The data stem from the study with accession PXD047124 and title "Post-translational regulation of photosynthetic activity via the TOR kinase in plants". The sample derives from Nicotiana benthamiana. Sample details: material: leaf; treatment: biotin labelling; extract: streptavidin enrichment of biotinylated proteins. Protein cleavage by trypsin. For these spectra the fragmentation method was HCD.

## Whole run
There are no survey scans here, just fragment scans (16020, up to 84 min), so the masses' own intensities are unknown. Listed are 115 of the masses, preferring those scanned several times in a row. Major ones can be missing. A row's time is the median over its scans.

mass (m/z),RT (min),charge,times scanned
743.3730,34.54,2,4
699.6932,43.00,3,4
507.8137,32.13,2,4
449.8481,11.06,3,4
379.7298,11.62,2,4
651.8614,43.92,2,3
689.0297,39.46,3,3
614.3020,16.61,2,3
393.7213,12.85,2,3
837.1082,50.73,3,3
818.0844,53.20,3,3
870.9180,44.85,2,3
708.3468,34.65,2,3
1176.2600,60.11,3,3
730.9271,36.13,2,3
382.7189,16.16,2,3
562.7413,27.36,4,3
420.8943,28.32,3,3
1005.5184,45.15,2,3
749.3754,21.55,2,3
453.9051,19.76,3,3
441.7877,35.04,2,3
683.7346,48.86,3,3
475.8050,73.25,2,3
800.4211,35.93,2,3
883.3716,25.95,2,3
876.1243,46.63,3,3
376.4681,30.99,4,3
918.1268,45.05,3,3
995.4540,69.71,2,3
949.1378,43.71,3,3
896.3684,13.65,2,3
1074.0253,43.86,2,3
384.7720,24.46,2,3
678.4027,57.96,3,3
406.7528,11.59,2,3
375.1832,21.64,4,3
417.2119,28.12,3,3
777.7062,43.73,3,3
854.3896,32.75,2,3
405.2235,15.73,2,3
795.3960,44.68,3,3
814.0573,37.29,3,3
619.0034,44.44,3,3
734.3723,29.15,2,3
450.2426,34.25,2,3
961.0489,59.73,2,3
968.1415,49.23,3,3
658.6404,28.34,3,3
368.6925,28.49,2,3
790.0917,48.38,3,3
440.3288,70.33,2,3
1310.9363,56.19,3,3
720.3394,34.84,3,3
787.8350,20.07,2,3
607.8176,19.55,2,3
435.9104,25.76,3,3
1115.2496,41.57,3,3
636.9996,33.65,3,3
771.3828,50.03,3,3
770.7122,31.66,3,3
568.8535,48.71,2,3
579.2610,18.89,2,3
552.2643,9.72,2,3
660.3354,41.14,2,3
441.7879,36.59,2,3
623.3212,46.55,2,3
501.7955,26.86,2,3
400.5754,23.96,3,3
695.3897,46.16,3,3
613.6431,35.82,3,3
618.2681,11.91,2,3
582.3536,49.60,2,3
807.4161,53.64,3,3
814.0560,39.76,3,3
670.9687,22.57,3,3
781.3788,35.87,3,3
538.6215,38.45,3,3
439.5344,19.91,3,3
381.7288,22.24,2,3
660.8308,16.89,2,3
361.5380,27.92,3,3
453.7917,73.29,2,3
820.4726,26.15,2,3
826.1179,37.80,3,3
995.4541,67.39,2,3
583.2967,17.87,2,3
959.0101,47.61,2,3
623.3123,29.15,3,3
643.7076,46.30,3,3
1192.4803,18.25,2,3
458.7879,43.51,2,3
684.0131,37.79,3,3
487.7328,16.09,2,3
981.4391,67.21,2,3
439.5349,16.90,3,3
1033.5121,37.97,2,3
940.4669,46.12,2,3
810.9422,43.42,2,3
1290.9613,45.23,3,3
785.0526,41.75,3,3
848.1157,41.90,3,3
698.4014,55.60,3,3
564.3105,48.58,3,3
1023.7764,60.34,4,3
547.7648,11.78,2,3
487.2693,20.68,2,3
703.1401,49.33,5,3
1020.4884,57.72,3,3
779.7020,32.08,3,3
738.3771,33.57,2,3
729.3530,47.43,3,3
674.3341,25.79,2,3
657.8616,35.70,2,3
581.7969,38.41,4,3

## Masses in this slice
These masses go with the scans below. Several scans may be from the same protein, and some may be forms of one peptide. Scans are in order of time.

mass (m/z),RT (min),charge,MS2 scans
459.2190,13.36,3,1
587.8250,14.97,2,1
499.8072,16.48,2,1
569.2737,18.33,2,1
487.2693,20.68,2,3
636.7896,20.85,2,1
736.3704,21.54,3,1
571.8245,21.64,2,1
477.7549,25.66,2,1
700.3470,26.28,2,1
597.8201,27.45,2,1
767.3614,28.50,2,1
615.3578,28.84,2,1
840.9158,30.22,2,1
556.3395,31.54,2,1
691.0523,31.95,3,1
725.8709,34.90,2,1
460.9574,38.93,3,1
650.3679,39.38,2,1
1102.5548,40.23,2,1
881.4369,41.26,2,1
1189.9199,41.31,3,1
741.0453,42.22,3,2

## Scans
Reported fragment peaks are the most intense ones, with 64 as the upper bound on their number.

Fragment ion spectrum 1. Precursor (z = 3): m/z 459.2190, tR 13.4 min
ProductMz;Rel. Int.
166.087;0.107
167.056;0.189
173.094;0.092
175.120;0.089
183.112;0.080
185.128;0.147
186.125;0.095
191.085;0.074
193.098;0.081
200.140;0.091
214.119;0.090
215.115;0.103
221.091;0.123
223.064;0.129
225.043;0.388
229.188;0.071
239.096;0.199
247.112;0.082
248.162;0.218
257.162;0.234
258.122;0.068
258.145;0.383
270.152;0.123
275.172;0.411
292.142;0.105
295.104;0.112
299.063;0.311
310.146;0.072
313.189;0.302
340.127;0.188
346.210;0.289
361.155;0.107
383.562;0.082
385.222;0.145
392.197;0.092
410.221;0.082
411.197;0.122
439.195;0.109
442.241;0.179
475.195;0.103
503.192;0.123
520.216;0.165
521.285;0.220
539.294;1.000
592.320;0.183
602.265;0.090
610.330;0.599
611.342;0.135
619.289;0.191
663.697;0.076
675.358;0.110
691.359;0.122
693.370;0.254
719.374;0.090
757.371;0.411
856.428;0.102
ID: YGGGANVM[+15.9949]APGHTK (confidence 0.99)
Peak annotations:
193.10,a(2)
221.09,b(2)
248.16,y(2)
270.15,y(5) 2+
292.14,internal PGH
361.16,internal NVM[+15.9949]
385.22,y(3)
442.24,y(4)
503.19,b(6)-NH3
520.22,b(6)
521.29,y(5)-H2O
539.29,y(5)
592.32,y(6)-H2O
602.27,b(7)-NH3
610.33,y(6)
619.29,b(7)
693.37,y(7)-CH4SO
757.37,y(7)
856.43,y(8)

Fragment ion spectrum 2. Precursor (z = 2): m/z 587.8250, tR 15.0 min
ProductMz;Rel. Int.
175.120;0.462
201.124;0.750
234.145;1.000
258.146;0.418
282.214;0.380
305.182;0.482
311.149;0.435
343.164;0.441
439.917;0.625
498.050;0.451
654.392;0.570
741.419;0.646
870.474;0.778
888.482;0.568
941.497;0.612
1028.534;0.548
ID: RADVIVSEASK (confidence 0.99)
Peak annotations:
234.15,y(2)
305.18,y(3)
654.39,b(6)
741.42,b(7)
870.47,b(8)
941.50,b(9)
1028.53,b(10)

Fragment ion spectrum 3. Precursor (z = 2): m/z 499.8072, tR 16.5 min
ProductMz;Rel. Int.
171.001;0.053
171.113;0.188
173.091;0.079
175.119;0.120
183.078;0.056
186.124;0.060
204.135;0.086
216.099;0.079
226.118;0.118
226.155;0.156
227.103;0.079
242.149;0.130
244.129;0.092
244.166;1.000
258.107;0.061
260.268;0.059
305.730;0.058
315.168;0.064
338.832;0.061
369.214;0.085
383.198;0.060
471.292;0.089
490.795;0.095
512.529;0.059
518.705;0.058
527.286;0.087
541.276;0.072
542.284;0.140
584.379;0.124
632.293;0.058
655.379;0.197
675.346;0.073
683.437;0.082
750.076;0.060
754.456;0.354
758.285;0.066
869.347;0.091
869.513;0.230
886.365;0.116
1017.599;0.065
ID: KDAVIGAVPK as its M+1 isotope (confidence 0.99)
Peak annotations:
171.11,internal AV
226.12,b(2)-H2O
226.16,y(2)-H2O
227.10,b(2)-NH3
242.15,internal IGA
244.13,b(2)
244.17,y(2)
315.17,b(3)
369.21,b(8)-NH3 2+
471.29,y(5)
490.80,p-NH3 2+
584.38,y(6)
655.38,b(7)
683.44,y(7)
754.46,b(8)
869.51,y(9)

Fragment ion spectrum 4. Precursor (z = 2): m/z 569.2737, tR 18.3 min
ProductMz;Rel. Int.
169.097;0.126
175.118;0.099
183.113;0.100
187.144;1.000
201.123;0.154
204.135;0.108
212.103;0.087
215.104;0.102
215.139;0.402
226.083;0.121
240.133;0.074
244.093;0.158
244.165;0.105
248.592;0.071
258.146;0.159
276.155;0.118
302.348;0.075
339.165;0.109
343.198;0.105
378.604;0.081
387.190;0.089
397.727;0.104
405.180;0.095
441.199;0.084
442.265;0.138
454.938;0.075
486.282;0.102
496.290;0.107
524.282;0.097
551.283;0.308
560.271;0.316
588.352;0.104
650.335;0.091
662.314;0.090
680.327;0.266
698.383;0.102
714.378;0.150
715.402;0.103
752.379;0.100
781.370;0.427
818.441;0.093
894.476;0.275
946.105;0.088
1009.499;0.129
ID: QDLTEFQEK (confidence 0.99)
Peak annotations:
226.08,b(2)-H2O
244.09,b(2)
258.15,y(2)-H2O
276.16,y(2)
339.17,b(3)-H2O
387.19,y(3)-NH3
405.18,internal EFQ
441.20,b(4)-NH3
551.28,y(4)
560.27,p-H2O 2+
662.31,y(5)-H2O
680.33,y(5)
781.37,y(6)
1009.50,y(8)

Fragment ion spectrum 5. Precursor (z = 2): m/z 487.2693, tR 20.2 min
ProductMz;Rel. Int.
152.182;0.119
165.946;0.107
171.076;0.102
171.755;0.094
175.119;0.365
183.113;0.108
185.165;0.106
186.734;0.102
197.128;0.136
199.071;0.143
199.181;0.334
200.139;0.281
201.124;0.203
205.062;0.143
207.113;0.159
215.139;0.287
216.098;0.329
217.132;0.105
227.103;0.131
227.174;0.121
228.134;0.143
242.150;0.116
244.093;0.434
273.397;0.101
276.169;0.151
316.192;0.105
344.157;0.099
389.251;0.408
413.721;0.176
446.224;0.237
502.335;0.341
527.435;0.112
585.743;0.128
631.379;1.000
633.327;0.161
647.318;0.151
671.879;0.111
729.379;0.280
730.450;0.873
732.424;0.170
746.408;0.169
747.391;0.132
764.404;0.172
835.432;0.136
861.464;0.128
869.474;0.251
ID: NEVELLTR (confidence 0.75); or NEVEILTR (confidence 0.20)
The sequence fits with Ile and with Leu.
Peak annotations for the first candidate:
175.12,y(1)
197.13,internal LT-H2O
199.18,internal LL-CO
215.14,internal LT
216.10,a(2)
227.17,internal LL
244.09,b(2)
276.17,y(2)
316.19,y(5) 2+
389.25,y(3)
502.34,y(4)
631.38,y(5)
730.45,y(6)

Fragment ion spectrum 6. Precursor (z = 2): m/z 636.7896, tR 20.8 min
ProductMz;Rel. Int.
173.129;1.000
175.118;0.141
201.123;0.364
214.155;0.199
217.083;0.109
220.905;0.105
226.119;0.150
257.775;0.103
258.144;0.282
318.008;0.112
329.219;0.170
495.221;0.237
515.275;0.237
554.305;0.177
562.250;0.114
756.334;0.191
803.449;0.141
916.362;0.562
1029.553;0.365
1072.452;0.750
ID: SIGVC[+57.0215]NFSC[+57.0215]TK (confidence 0.99)
Peak annotations:
173.13,a(2)
201.12,b(2)
258.14,b(3)
495.22,y(4)
756.33,y(6)
916.36,y(7)
1072.45,y(9)

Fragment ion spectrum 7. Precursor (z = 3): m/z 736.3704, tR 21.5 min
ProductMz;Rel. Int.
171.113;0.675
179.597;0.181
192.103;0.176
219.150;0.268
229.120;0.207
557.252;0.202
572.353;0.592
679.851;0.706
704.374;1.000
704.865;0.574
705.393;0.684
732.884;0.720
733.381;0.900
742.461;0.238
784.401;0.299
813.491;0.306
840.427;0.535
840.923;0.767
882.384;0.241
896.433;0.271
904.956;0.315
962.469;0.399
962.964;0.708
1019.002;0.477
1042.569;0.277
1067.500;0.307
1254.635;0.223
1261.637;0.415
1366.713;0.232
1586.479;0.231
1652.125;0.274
ID: AVLDEGGTGPGPNGGDAAVATRPK (confidence 0.90)
Peak annotations:
171.11,b(2)
229.12,internal LD
572.35,y(5)
704.37,y(15) 2+
732.88,y(16) 2+
733.38,y(16) 2+ iso1
742.46,y(7)
813.49,y(8)
840.43,y(19) 2+
840.92,y(19) 2+ iso1
896.43,y(20)-NH3 2+
904.96,y(20) 2+
962.47,y(21) 2+
962.96,y(21) 2+ iso1
1019.00,y(22) 2+
1042.57,y(11)

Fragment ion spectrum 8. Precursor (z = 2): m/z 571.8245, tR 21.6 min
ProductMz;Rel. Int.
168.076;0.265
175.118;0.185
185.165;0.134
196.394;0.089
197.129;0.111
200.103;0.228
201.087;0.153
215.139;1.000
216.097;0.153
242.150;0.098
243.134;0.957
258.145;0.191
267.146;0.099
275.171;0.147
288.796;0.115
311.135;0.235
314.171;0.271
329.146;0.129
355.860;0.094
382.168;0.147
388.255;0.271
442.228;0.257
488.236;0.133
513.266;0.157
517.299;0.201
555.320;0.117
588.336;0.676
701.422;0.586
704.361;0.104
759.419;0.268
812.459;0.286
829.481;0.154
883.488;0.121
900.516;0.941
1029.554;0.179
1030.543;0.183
ID: LEAQIAELQK (confidence 0.99)
Peak annotations:
200.10,internal AQ
201.09,internal EA
215.14,a(2)
242.15,internal QI
243.13,b(2)
258.15,y(2)-NH3
275.17,y(2)
311.14,internal EAQ-H2O
314.17,b(3)
329.15,internal EAQ
388.26,y(3)
442.23,b(4)
517.30,y(4)
555.32,b(5)
588.34,y(5)
701.42,y(6)
812.46,y(7)-NH3
829.48,y(7)
883.49,y(8)-NH3
900.52,y(8)
1029.55,y(9)

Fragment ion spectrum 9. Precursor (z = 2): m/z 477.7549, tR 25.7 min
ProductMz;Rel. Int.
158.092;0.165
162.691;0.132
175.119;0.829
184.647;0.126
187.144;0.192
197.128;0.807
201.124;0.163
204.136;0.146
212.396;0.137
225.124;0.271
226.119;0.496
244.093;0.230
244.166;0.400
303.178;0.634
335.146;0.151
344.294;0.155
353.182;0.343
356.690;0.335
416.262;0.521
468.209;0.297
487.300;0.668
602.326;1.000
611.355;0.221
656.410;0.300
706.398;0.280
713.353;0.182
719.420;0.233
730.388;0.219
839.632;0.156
ID: [-17.0265]-QIQDALQR (confidence 0.99)
Peak annotations:
158.09,y(1)-NH3
175.12,y(1)
197.13,a(2)
225.12,b(2)
244.09,internal QD
303.18,y(2)
353.18,b(3)
356.69,y(6)-H2O 2+
416.26,y(3)
468.21,b(4)
487.30,y(4)
602.33,y(5)
713.35,y(6)-NH3
730.39,y(6)

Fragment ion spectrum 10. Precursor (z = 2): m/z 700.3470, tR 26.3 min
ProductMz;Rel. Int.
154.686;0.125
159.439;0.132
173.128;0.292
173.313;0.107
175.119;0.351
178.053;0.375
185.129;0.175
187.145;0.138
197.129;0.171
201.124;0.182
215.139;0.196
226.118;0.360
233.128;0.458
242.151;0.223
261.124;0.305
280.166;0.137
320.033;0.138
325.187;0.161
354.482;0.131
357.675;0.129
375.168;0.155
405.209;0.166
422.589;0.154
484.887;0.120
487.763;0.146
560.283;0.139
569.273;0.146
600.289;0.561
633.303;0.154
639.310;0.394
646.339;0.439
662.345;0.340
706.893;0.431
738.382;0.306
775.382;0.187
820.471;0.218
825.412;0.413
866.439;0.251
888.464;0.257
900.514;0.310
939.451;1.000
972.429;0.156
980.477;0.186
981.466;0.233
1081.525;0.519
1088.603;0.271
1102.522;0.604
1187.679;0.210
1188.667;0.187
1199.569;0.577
ID: none found

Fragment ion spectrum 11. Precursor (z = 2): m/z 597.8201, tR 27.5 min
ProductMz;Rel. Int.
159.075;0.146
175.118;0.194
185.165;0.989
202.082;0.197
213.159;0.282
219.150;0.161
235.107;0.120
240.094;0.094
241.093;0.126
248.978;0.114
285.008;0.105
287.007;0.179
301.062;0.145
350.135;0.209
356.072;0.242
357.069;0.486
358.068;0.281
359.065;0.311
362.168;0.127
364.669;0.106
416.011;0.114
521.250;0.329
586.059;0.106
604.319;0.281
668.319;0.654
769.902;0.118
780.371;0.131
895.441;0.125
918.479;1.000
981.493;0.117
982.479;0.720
ID: LVSNLFQM[+15.9949]AR (confidence 0.99)
Peak annotations:
175.12,y(1)
185.17,a(2)
213.16,b(2)
521.25,y(4)
604.32,y(5)-CH4SO
668.32,y(5)
895.44,y(7)
918.48,y(8)-CH4SO
982.48,y(8)

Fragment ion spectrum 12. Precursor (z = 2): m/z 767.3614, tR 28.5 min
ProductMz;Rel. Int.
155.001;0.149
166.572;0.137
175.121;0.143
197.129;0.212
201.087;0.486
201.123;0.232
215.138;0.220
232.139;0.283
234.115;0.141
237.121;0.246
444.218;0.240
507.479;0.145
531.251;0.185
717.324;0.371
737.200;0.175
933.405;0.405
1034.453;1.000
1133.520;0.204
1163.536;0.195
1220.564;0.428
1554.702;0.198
ID: AELSVTSEWSPDGR (confidence 0.99)
Peak annotations:
175.12,y(1)
201.09,b(2)
201.12,internal LS
232.14,y(2)
444.22,y(4)
531.25,y(5)
717.32,y(6)
933.41,y(8)
1034.45,y(9)
1133.52,y(10)
1220.56,y(11)

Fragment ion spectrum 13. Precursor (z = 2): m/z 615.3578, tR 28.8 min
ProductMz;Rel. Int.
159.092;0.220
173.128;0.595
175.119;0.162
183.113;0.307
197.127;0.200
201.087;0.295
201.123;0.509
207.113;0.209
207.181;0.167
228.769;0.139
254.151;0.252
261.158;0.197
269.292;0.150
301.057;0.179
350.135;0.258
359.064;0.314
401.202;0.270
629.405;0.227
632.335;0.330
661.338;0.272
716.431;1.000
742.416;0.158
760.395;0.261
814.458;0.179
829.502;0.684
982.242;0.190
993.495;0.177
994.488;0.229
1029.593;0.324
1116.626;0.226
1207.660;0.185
ID: LSAEISALGLQK (confidence 0.90)
Peak annotations:
173.13,a(2)
183.11,b(2)-H2O
201.09,internal AE
201.12,b(2)
254.15,b(3)-H2O
401.20,b(4)
716.43,y(7)
1029.59,y(10)
1116.63,y(11)

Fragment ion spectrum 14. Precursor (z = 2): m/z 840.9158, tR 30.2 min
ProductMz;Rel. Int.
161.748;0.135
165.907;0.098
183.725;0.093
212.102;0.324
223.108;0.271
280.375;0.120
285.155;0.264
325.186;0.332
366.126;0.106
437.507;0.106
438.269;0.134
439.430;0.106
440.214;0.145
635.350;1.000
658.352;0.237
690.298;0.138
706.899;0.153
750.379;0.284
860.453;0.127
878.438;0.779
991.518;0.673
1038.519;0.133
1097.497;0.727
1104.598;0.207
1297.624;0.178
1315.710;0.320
ID: SYDPNLIQDPTVYR (confidence 0.90)
Peak annotations:
212.10,internal PN
223.11,a(2)
325.19,internal PNL
366.13,b(3)
438.27,internal PNLI
440.21,internal DPNL
635.35,y(5)
658.35,y(11) 2+
690.30,b(6)
750.38,y(6)
878.44,y(7)
991.52,y(8)
1104.60,y(9)
1315.71,y(11)

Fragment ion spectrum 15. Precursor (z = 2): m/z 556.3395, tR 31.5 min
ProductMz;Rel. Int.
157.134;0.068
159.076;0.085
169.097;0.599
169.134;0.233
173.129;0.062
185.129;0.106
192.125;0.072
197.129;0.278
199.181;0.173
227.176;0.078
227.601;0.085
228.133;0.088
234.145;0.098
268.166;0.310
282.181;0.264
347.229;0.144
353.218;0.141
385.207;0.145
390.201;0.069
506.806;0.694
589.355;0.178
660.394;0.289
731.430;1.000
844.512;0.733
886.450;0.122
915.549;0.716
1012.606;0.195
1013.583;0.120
ID: VPAIAALELSK (confidence 0.99)
Peak annotations:
157.13,internal AI-CO
169.10,internal PA
169.13,a(2)
185.13,internal AI
197.13,b(2)
234.15,y(2)
268.17,b(3)
282.18,internal PAI
347.23,y(3)
353.22,internal PAIA
385.21,internal AALE
506.81,y(10) 2+
589.36,y(5)
660.39,y(6)
731.43,y(7)
844.51,y(8)
915.55,y(9)
1012.61,y(10)

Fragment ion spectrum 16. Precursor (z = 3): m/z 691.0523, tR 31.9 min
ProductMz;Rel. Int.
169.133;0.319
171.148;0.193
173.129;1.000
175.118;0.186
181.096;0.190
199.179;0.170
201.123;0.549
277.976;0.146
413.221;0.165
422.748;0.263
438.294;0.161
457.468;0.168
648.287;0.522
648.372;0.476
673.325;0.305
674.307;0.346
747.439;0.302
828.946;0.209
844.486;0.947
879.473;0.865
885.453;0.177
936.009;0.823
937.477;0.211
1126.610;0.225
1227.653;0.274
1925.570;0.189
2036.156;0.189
ID: SLLTVRPETETPVSSVSIR (confidence 0.90)
Peak annotations:
173.13,a(2)
175.12,y(1)
201.12,b(2)
422.75,y(8) 2+
648.37,y(6)
747.44,y(7)
828.95,y(15) 2+
844.49,y(8)
879.47,y(16) 2+
936.01,y(17) 2+
1126.61,b(10)
1227.65,b(11)

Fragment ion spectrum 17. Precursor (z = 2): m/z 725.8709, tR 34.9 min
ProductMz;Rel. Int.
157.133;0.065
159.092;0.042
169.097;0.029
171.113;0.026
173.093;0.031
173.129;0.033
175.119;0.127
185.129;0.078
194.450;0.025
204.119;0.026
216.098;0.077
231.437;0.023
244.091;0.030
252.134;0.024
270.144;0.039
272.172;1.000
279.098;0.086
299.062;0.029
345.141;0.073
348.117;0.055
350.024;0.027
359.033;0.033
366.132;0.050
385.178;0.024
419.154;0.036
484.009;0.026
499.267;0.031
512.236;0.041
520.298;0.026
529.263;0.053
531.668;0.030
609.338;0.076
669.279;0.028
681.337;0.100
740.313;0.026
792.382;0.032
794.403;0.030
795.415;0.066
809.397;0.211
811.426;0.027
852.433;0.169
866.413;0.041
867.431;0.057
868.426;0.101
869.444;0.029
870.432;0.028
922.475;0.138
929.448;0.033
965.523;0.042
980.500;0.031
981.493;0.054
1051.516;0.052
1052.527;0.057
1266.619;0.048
ID: LATNEIQFFDPR (confidence 0.99)
Peak annotations:
157.13,a(2)
173.09,internal AT
175.12,y(1)
185.13,b(2)
216.10,internal TN
244.09,internal NE
272.17,y(2)
345.14,internal TNE
512.24,b(5)-NH3
529.26,b(5)
681.34,y(5)
809.40,y(6)
922.48,y(7)
1051.52,y(8)
1052.53,y(8) iso1
1266.62,y(10)

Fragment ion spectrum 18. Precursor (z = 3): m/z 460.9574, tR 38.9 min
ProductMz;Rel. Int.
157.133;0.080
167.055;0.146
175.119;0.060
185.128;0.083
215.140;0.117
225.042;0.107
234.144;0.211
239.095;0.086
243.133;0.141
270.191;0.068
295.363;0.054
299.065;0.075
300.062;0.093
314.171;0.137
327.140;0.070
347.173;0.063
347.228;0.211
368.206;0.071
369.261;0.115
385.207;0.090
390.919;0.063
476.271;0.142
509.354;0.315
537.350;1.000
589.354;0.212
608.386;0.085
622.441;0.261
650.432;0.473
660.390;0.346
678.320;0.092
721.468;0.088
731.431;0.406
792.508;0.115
Relative to scan 15, this peptide measures about 269.19 Da heavier. The peaks in common include scan 15's y(2), y(3), y(5), y(6) and y(7). Shifted by that mass: that scan's b(3) to 537.35 (b(5) here).
ID: LRVPAIAALELSK (confidence 0.99)
Peak annotations:
157.13,internal AI-CO
185.13,internal AI
215.14,internal LE-CO
234.14,y(2)
243.13,internal LE
270.19,b(2)
314.17,internal ALE
347.23,y(3)
369.26,b(3)
385.21,internal AALE
476.27,y(4)
509.35,a(5)
537.35,b(5)
589.35,y(5)
622.44,a(6)
650.43,b(6)
660.39,y(6)
721.47,b(7)
731.43,y(7)
792.51,b(8)

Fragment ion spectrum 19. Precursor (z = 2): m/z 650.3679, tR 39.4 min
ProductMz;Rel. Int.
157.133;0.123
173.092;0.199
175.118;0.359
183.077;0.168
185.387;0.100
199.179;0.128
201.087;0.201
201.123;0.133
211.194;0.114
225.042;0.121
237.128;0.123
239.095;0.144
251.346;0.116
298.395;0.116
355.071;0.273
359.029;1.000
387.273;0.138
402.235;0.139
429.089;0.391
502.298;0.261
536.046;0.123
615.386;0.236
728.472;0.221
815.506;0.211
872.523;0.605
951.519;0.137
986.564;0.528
ID: EALNGSILDVLR (confidence 0.50); or EALNGSLLDVLR (confidence 0.50)
The sequence fits with Ile and with Leu.
Peak annotations for the first candidate:
173.09,a(2)
175.12,y(1)
183.08,b(2)-H2O
201.09,b(2)
201.12,internal SI
387.27,y(3)
502.30,y(4)
615.39,y(5)
728.47,y(6)
815.51,y(7)
872.52,y(8)
986.56,y(9)

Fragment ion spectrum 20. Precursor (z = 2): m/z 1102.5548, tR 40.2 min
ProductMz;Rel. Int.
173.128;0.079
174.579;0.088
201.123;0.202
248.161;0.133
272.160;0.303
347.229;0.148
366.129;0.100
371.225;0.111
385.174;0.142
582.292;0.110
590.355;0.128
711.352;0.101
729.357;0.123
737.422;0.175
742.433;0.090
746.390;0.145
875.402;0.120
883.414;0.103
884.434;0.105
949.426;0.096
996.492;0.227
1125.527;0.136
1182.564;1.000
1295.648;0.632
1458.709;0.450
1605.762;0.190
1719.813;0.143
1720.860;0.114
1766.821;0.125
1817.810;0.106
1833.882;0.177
ID: SLAVNNFYIGEGSDFSGVVTK (confidence 0.90)
Peak annotations:
173.13,a(2)
201.12,b(2)
248.16,y(2)
272.16,b(3)
347.23,y(3)
371.23,b(4)
582.29,b(6)-NH3
590.36,y(6)
729.36,b(7)-NH3
737.42,y(7)
746.39,b(7)
996.49,y(10)
1125.53,y(11)
1182.56,y(12)
1295.65,y(13)
1458.71,y(14)
1605.76,y(15)
1719.81,y(16)
1833.88,y(17)

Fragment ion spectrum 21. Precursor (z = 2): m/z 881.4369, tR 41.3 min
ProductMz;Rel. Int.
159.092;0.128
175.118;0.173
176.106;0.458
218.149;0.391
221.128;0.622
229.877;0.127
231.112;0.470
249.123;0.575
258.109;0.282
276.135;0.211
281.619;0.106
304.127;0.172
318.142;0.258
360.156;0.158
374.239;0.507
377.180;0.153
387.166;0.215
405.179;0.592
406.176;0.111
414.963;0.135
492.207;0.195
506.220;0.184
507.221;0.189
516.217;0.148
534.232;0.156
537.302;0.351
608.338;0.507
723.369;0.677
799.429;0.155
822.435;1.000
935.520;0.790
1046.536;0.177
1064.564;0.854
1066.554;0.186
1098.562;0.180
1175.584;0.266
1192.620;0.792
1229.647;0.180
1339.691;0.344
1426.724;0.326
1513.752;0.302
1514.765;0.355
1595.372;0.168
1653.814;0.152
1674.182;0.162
ID: FTSSFQEIVDAYGVAK (confidence 0.99)
Peak annotations:
218.15,y(2)
221.13,a(2)
231.11,b(2)-H2O
249.12,b(2)
258.11,internal QE
276.14,internal FQ
318.14,b(3)-H2O
374.24,y(4)
405.18,b(4)-H2O
492.21,internal SFQE
537.30,y(5)
608.34,y(6)
723.37,y(7)
822.44,y(8)
935.52,y(9)
1064.56,y(10)
1175.58,y(11)-NH3
1192.62,y(11)
1339.69,y(12)
1426.72,y(13)
1513.75,y(14)
1514.77,y(14) iso1

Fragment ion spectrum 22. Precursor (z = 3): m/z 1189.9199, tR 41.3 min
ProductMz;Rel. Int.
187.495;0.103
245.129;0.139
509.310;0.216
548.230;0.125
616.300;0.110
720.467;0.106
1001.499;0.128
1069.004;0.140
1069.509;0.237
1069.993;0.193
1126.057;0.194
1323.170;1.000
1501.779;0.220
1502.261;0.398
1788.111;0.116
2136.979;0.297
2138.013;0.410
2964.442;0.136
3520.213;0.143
ID: ETAYTPFIPQAVLPSSYTASEVDVAADKSPEQR (confidence 0.60); or other (confidence 0.40)
Peak annotations:
245.13,internal PF
509.31,internal PQAVL
548.23,b(5)-H2O
616.30,y(5)
1001.50,y(9)
1069.00,y(20) 2+
1069.51,y(20) 2+ iso1
1323.17,y(25) 2+
1501.78,y(28) 2+
2136.98,y(20)

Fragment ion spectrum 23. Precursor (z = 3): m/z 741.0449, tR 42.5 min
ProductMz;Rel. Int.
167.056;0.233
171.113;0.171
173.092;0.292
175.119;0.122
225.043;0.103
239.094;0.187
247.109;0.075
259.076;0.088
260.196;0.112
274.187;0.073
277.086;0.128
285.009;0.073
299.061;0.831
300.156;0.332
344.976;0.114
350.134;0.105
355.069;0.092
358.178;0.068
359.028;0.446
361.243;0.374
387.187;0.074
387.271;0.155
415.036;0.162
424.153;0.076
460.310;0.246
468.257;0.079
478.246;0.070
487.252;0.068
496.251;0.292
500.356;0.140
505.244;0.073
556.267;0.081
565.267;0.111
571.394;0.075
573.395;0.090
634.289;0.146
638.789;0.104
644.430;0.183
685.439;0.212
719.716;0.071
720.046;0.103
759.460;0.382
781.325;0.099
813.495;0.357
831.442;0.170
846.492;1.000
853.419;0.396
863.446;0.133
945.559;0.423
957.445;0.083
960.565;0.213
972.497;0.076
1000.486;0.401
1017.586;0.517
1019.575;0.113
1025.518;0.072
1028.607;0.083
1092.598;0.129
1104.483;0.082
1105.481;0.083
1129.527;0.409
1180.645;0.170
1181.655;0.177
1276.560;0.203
ID: TASVHPPYFEM[+15.9949]VSDAIVTLK (confidence 0.75); or other (confidence 0.25)
Peak annotations:
173.09,b(2)
247.11,internal M[+15.9949]V
259.08,internal EM[+15.9949]-H2O
260.20,y(2)
277.09,internal EM[+15.9949]
300.16,internal DAI
358.18,internal PPY
361.24,y(3)
387.19,internal SDAI
424.15,internal FEM[+15.9949]
460.31,y(4)
468.26,a(5)
496.25,b(5)
505.24,internal PPYF
556.27,b(10)-H2O 2+
565.27,b(10) 2+
573.40,y(5)
634.29,internal PPYFE
638.79,b(11) 2+
644.43,y(6)
759.46,y(7)
781.33,internal PPYFEM[+15.9949]
831.44,y(15)-CH4SO 2+
846.49,y(8)
853.42,b(8)
863.45,y(15) 2+
945.56,y(9)
972.50,y(17)-H2O 2+
1000.49,b(9)
1092.60,y(10)
1129.53,b(10)
1276.56,b(11)

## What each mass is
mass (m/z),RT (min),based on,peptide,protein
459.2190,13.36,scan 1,YGGGANVM[+15.9949]APGHTK,Aquaporin PIP2-4 (A0A1U7WNQ1)
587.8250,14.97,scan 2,RADVIVSEASK,Uncharacterized protein LOC107765441 isoform X1 (A0AC58SQV3)
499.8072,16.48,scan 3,KDAVIGAVPK as its M+1 isotope,Thioredoxin (A0A1U7XIN0)
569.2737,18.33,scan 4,QDLTEFQEK,Uncharacterized protein LOC107765441 isoform X1 (A0AC58SQV3)
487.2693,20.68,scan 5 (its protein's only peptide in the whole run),NEVELLTR (I or L uncertain),non-specific serine/threonine protein kinase (A0A1U7V3K6) (rests on one peptide)
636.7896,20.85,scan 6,SIGVC[+57.0215]NFSC[+57.0215]TK,Methylecgonone reductase-like (A0A1U7WIQ0)
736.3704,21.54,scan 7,AVLDEGGTGPGPNGGDAAVATRPK,Vacuolar protein sorting-associated protein 4B-like (A0A1U7V954)
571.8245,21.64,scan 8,LEAQIAELQK,Acyl-CoA-binding domain-containing protein 4 (A0A1U7XY60)
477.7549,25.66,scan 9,[-17.0265]-QIQDALQR,V-type proton ATPase subunit a (A0A1S4AP74)
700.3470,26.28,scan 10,not assigned,-
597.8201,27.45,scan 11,LVSNLFQM[+15.9949]AR,Vacuolar protein sorting-associated protein 4B-like (A0A1U7V954)
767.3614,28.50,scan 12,AELSVTSEWSPDGR,Uncharacterized protein LOC107819466 (A0AC58TID6)
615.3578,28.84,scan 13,LSAEISALGLQK,Acyl-CoA-binding domain-containing protein 4 (A0A1U7XY60)
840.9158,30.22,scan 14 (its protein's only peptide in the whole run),SYDPNLIQDPTVYR,Cyanate hydratase (A0A1U7X3L0) (rests on one peptide)
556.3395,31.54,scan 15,VPAIAALELSK,Uncharacterized protein LOC107819466 (A0AC58TID6)
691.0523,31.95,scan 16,SLLTVRPETETPVSSVSIR,DUF21 domain-containing protein At4g14240-like (A0A1U7Y343)
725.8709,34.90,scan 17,LATNEIQFFDPR,Uncharacterized protein LOC107819466 (A0AC58TID6)
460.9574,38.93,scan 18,LRVPAIAALELSK,Uncharacterized protein LOC107819466 (A0AC58TID6)
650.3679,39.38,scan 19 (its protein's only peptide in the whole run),EALNGSILDVLR (I or L uncertain),Organic cation/carnitine transporter 4-like (A0A1U7V6S2) (rests on one peptide)
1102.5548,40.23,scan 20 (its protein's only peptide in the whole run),SLAVNNFYIGEGSDFSGVVTK,Uncharacterized protein LOC107782301 (A0A1S3Z2I3) (rests on one peptide)
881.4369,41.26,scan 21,FTSSFQEIVDAYGVAK,V-type proton ATPase subunit a (A0A1S4AP74)
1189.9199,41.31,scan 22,ETAYTPFIPQAVLPSSYTASEVDVAADKSPEQR (uncertain),"a variant or close relative of Syntaxin-22-like (A0A1S4AIR1), if the peptide is right"
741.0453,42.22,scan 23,TASVHPPYFEM[+15.9949]VSDAIVTLK (uncertain),-

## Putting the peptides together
- Scans 2 and 4: 2 peptides of Uncharacterized protein LOC107765441 isoform X1 (LOC107765441, A0AC58SQV3, Nicotiana tabacum). These scans cover residues 82-92 and 183-191 of its 316 residues.
- Scans 7 and 11: 2 peptides of Vacuolar protein sorting-associated protein 4B-like (LOC104211452, A0A1U7V954, Nicotiana sylvestris). These scans cover residues 71-94 and 211-220 of its 434 residues.
- Scans 8 and 13: 2 peptides of Acyl-CoA-binding domain-containing protein 4 (LOC104242495, A0A1U7XY60, Nicotiana sylvestris). These scans cover residues 376-387 and 439-448 of its 494 residues.
- Scans 9 and 21: 2 peptides of V-type proton ATPase subunit a (LOC107799704, A0A1S4AP74, Nicotiana tabacum). These scans cover residues 355-362 and 393-408 of its 819 residues.
- Scans 12, 15, 17 and 18: 4 peptides of Uncharacterized protein LOC107819466 (LOC107819466, A0AC58TID6, Nicotiana tabacum). These scans cover residues 147-158, 168-180 and 359-372 of its 527 residues.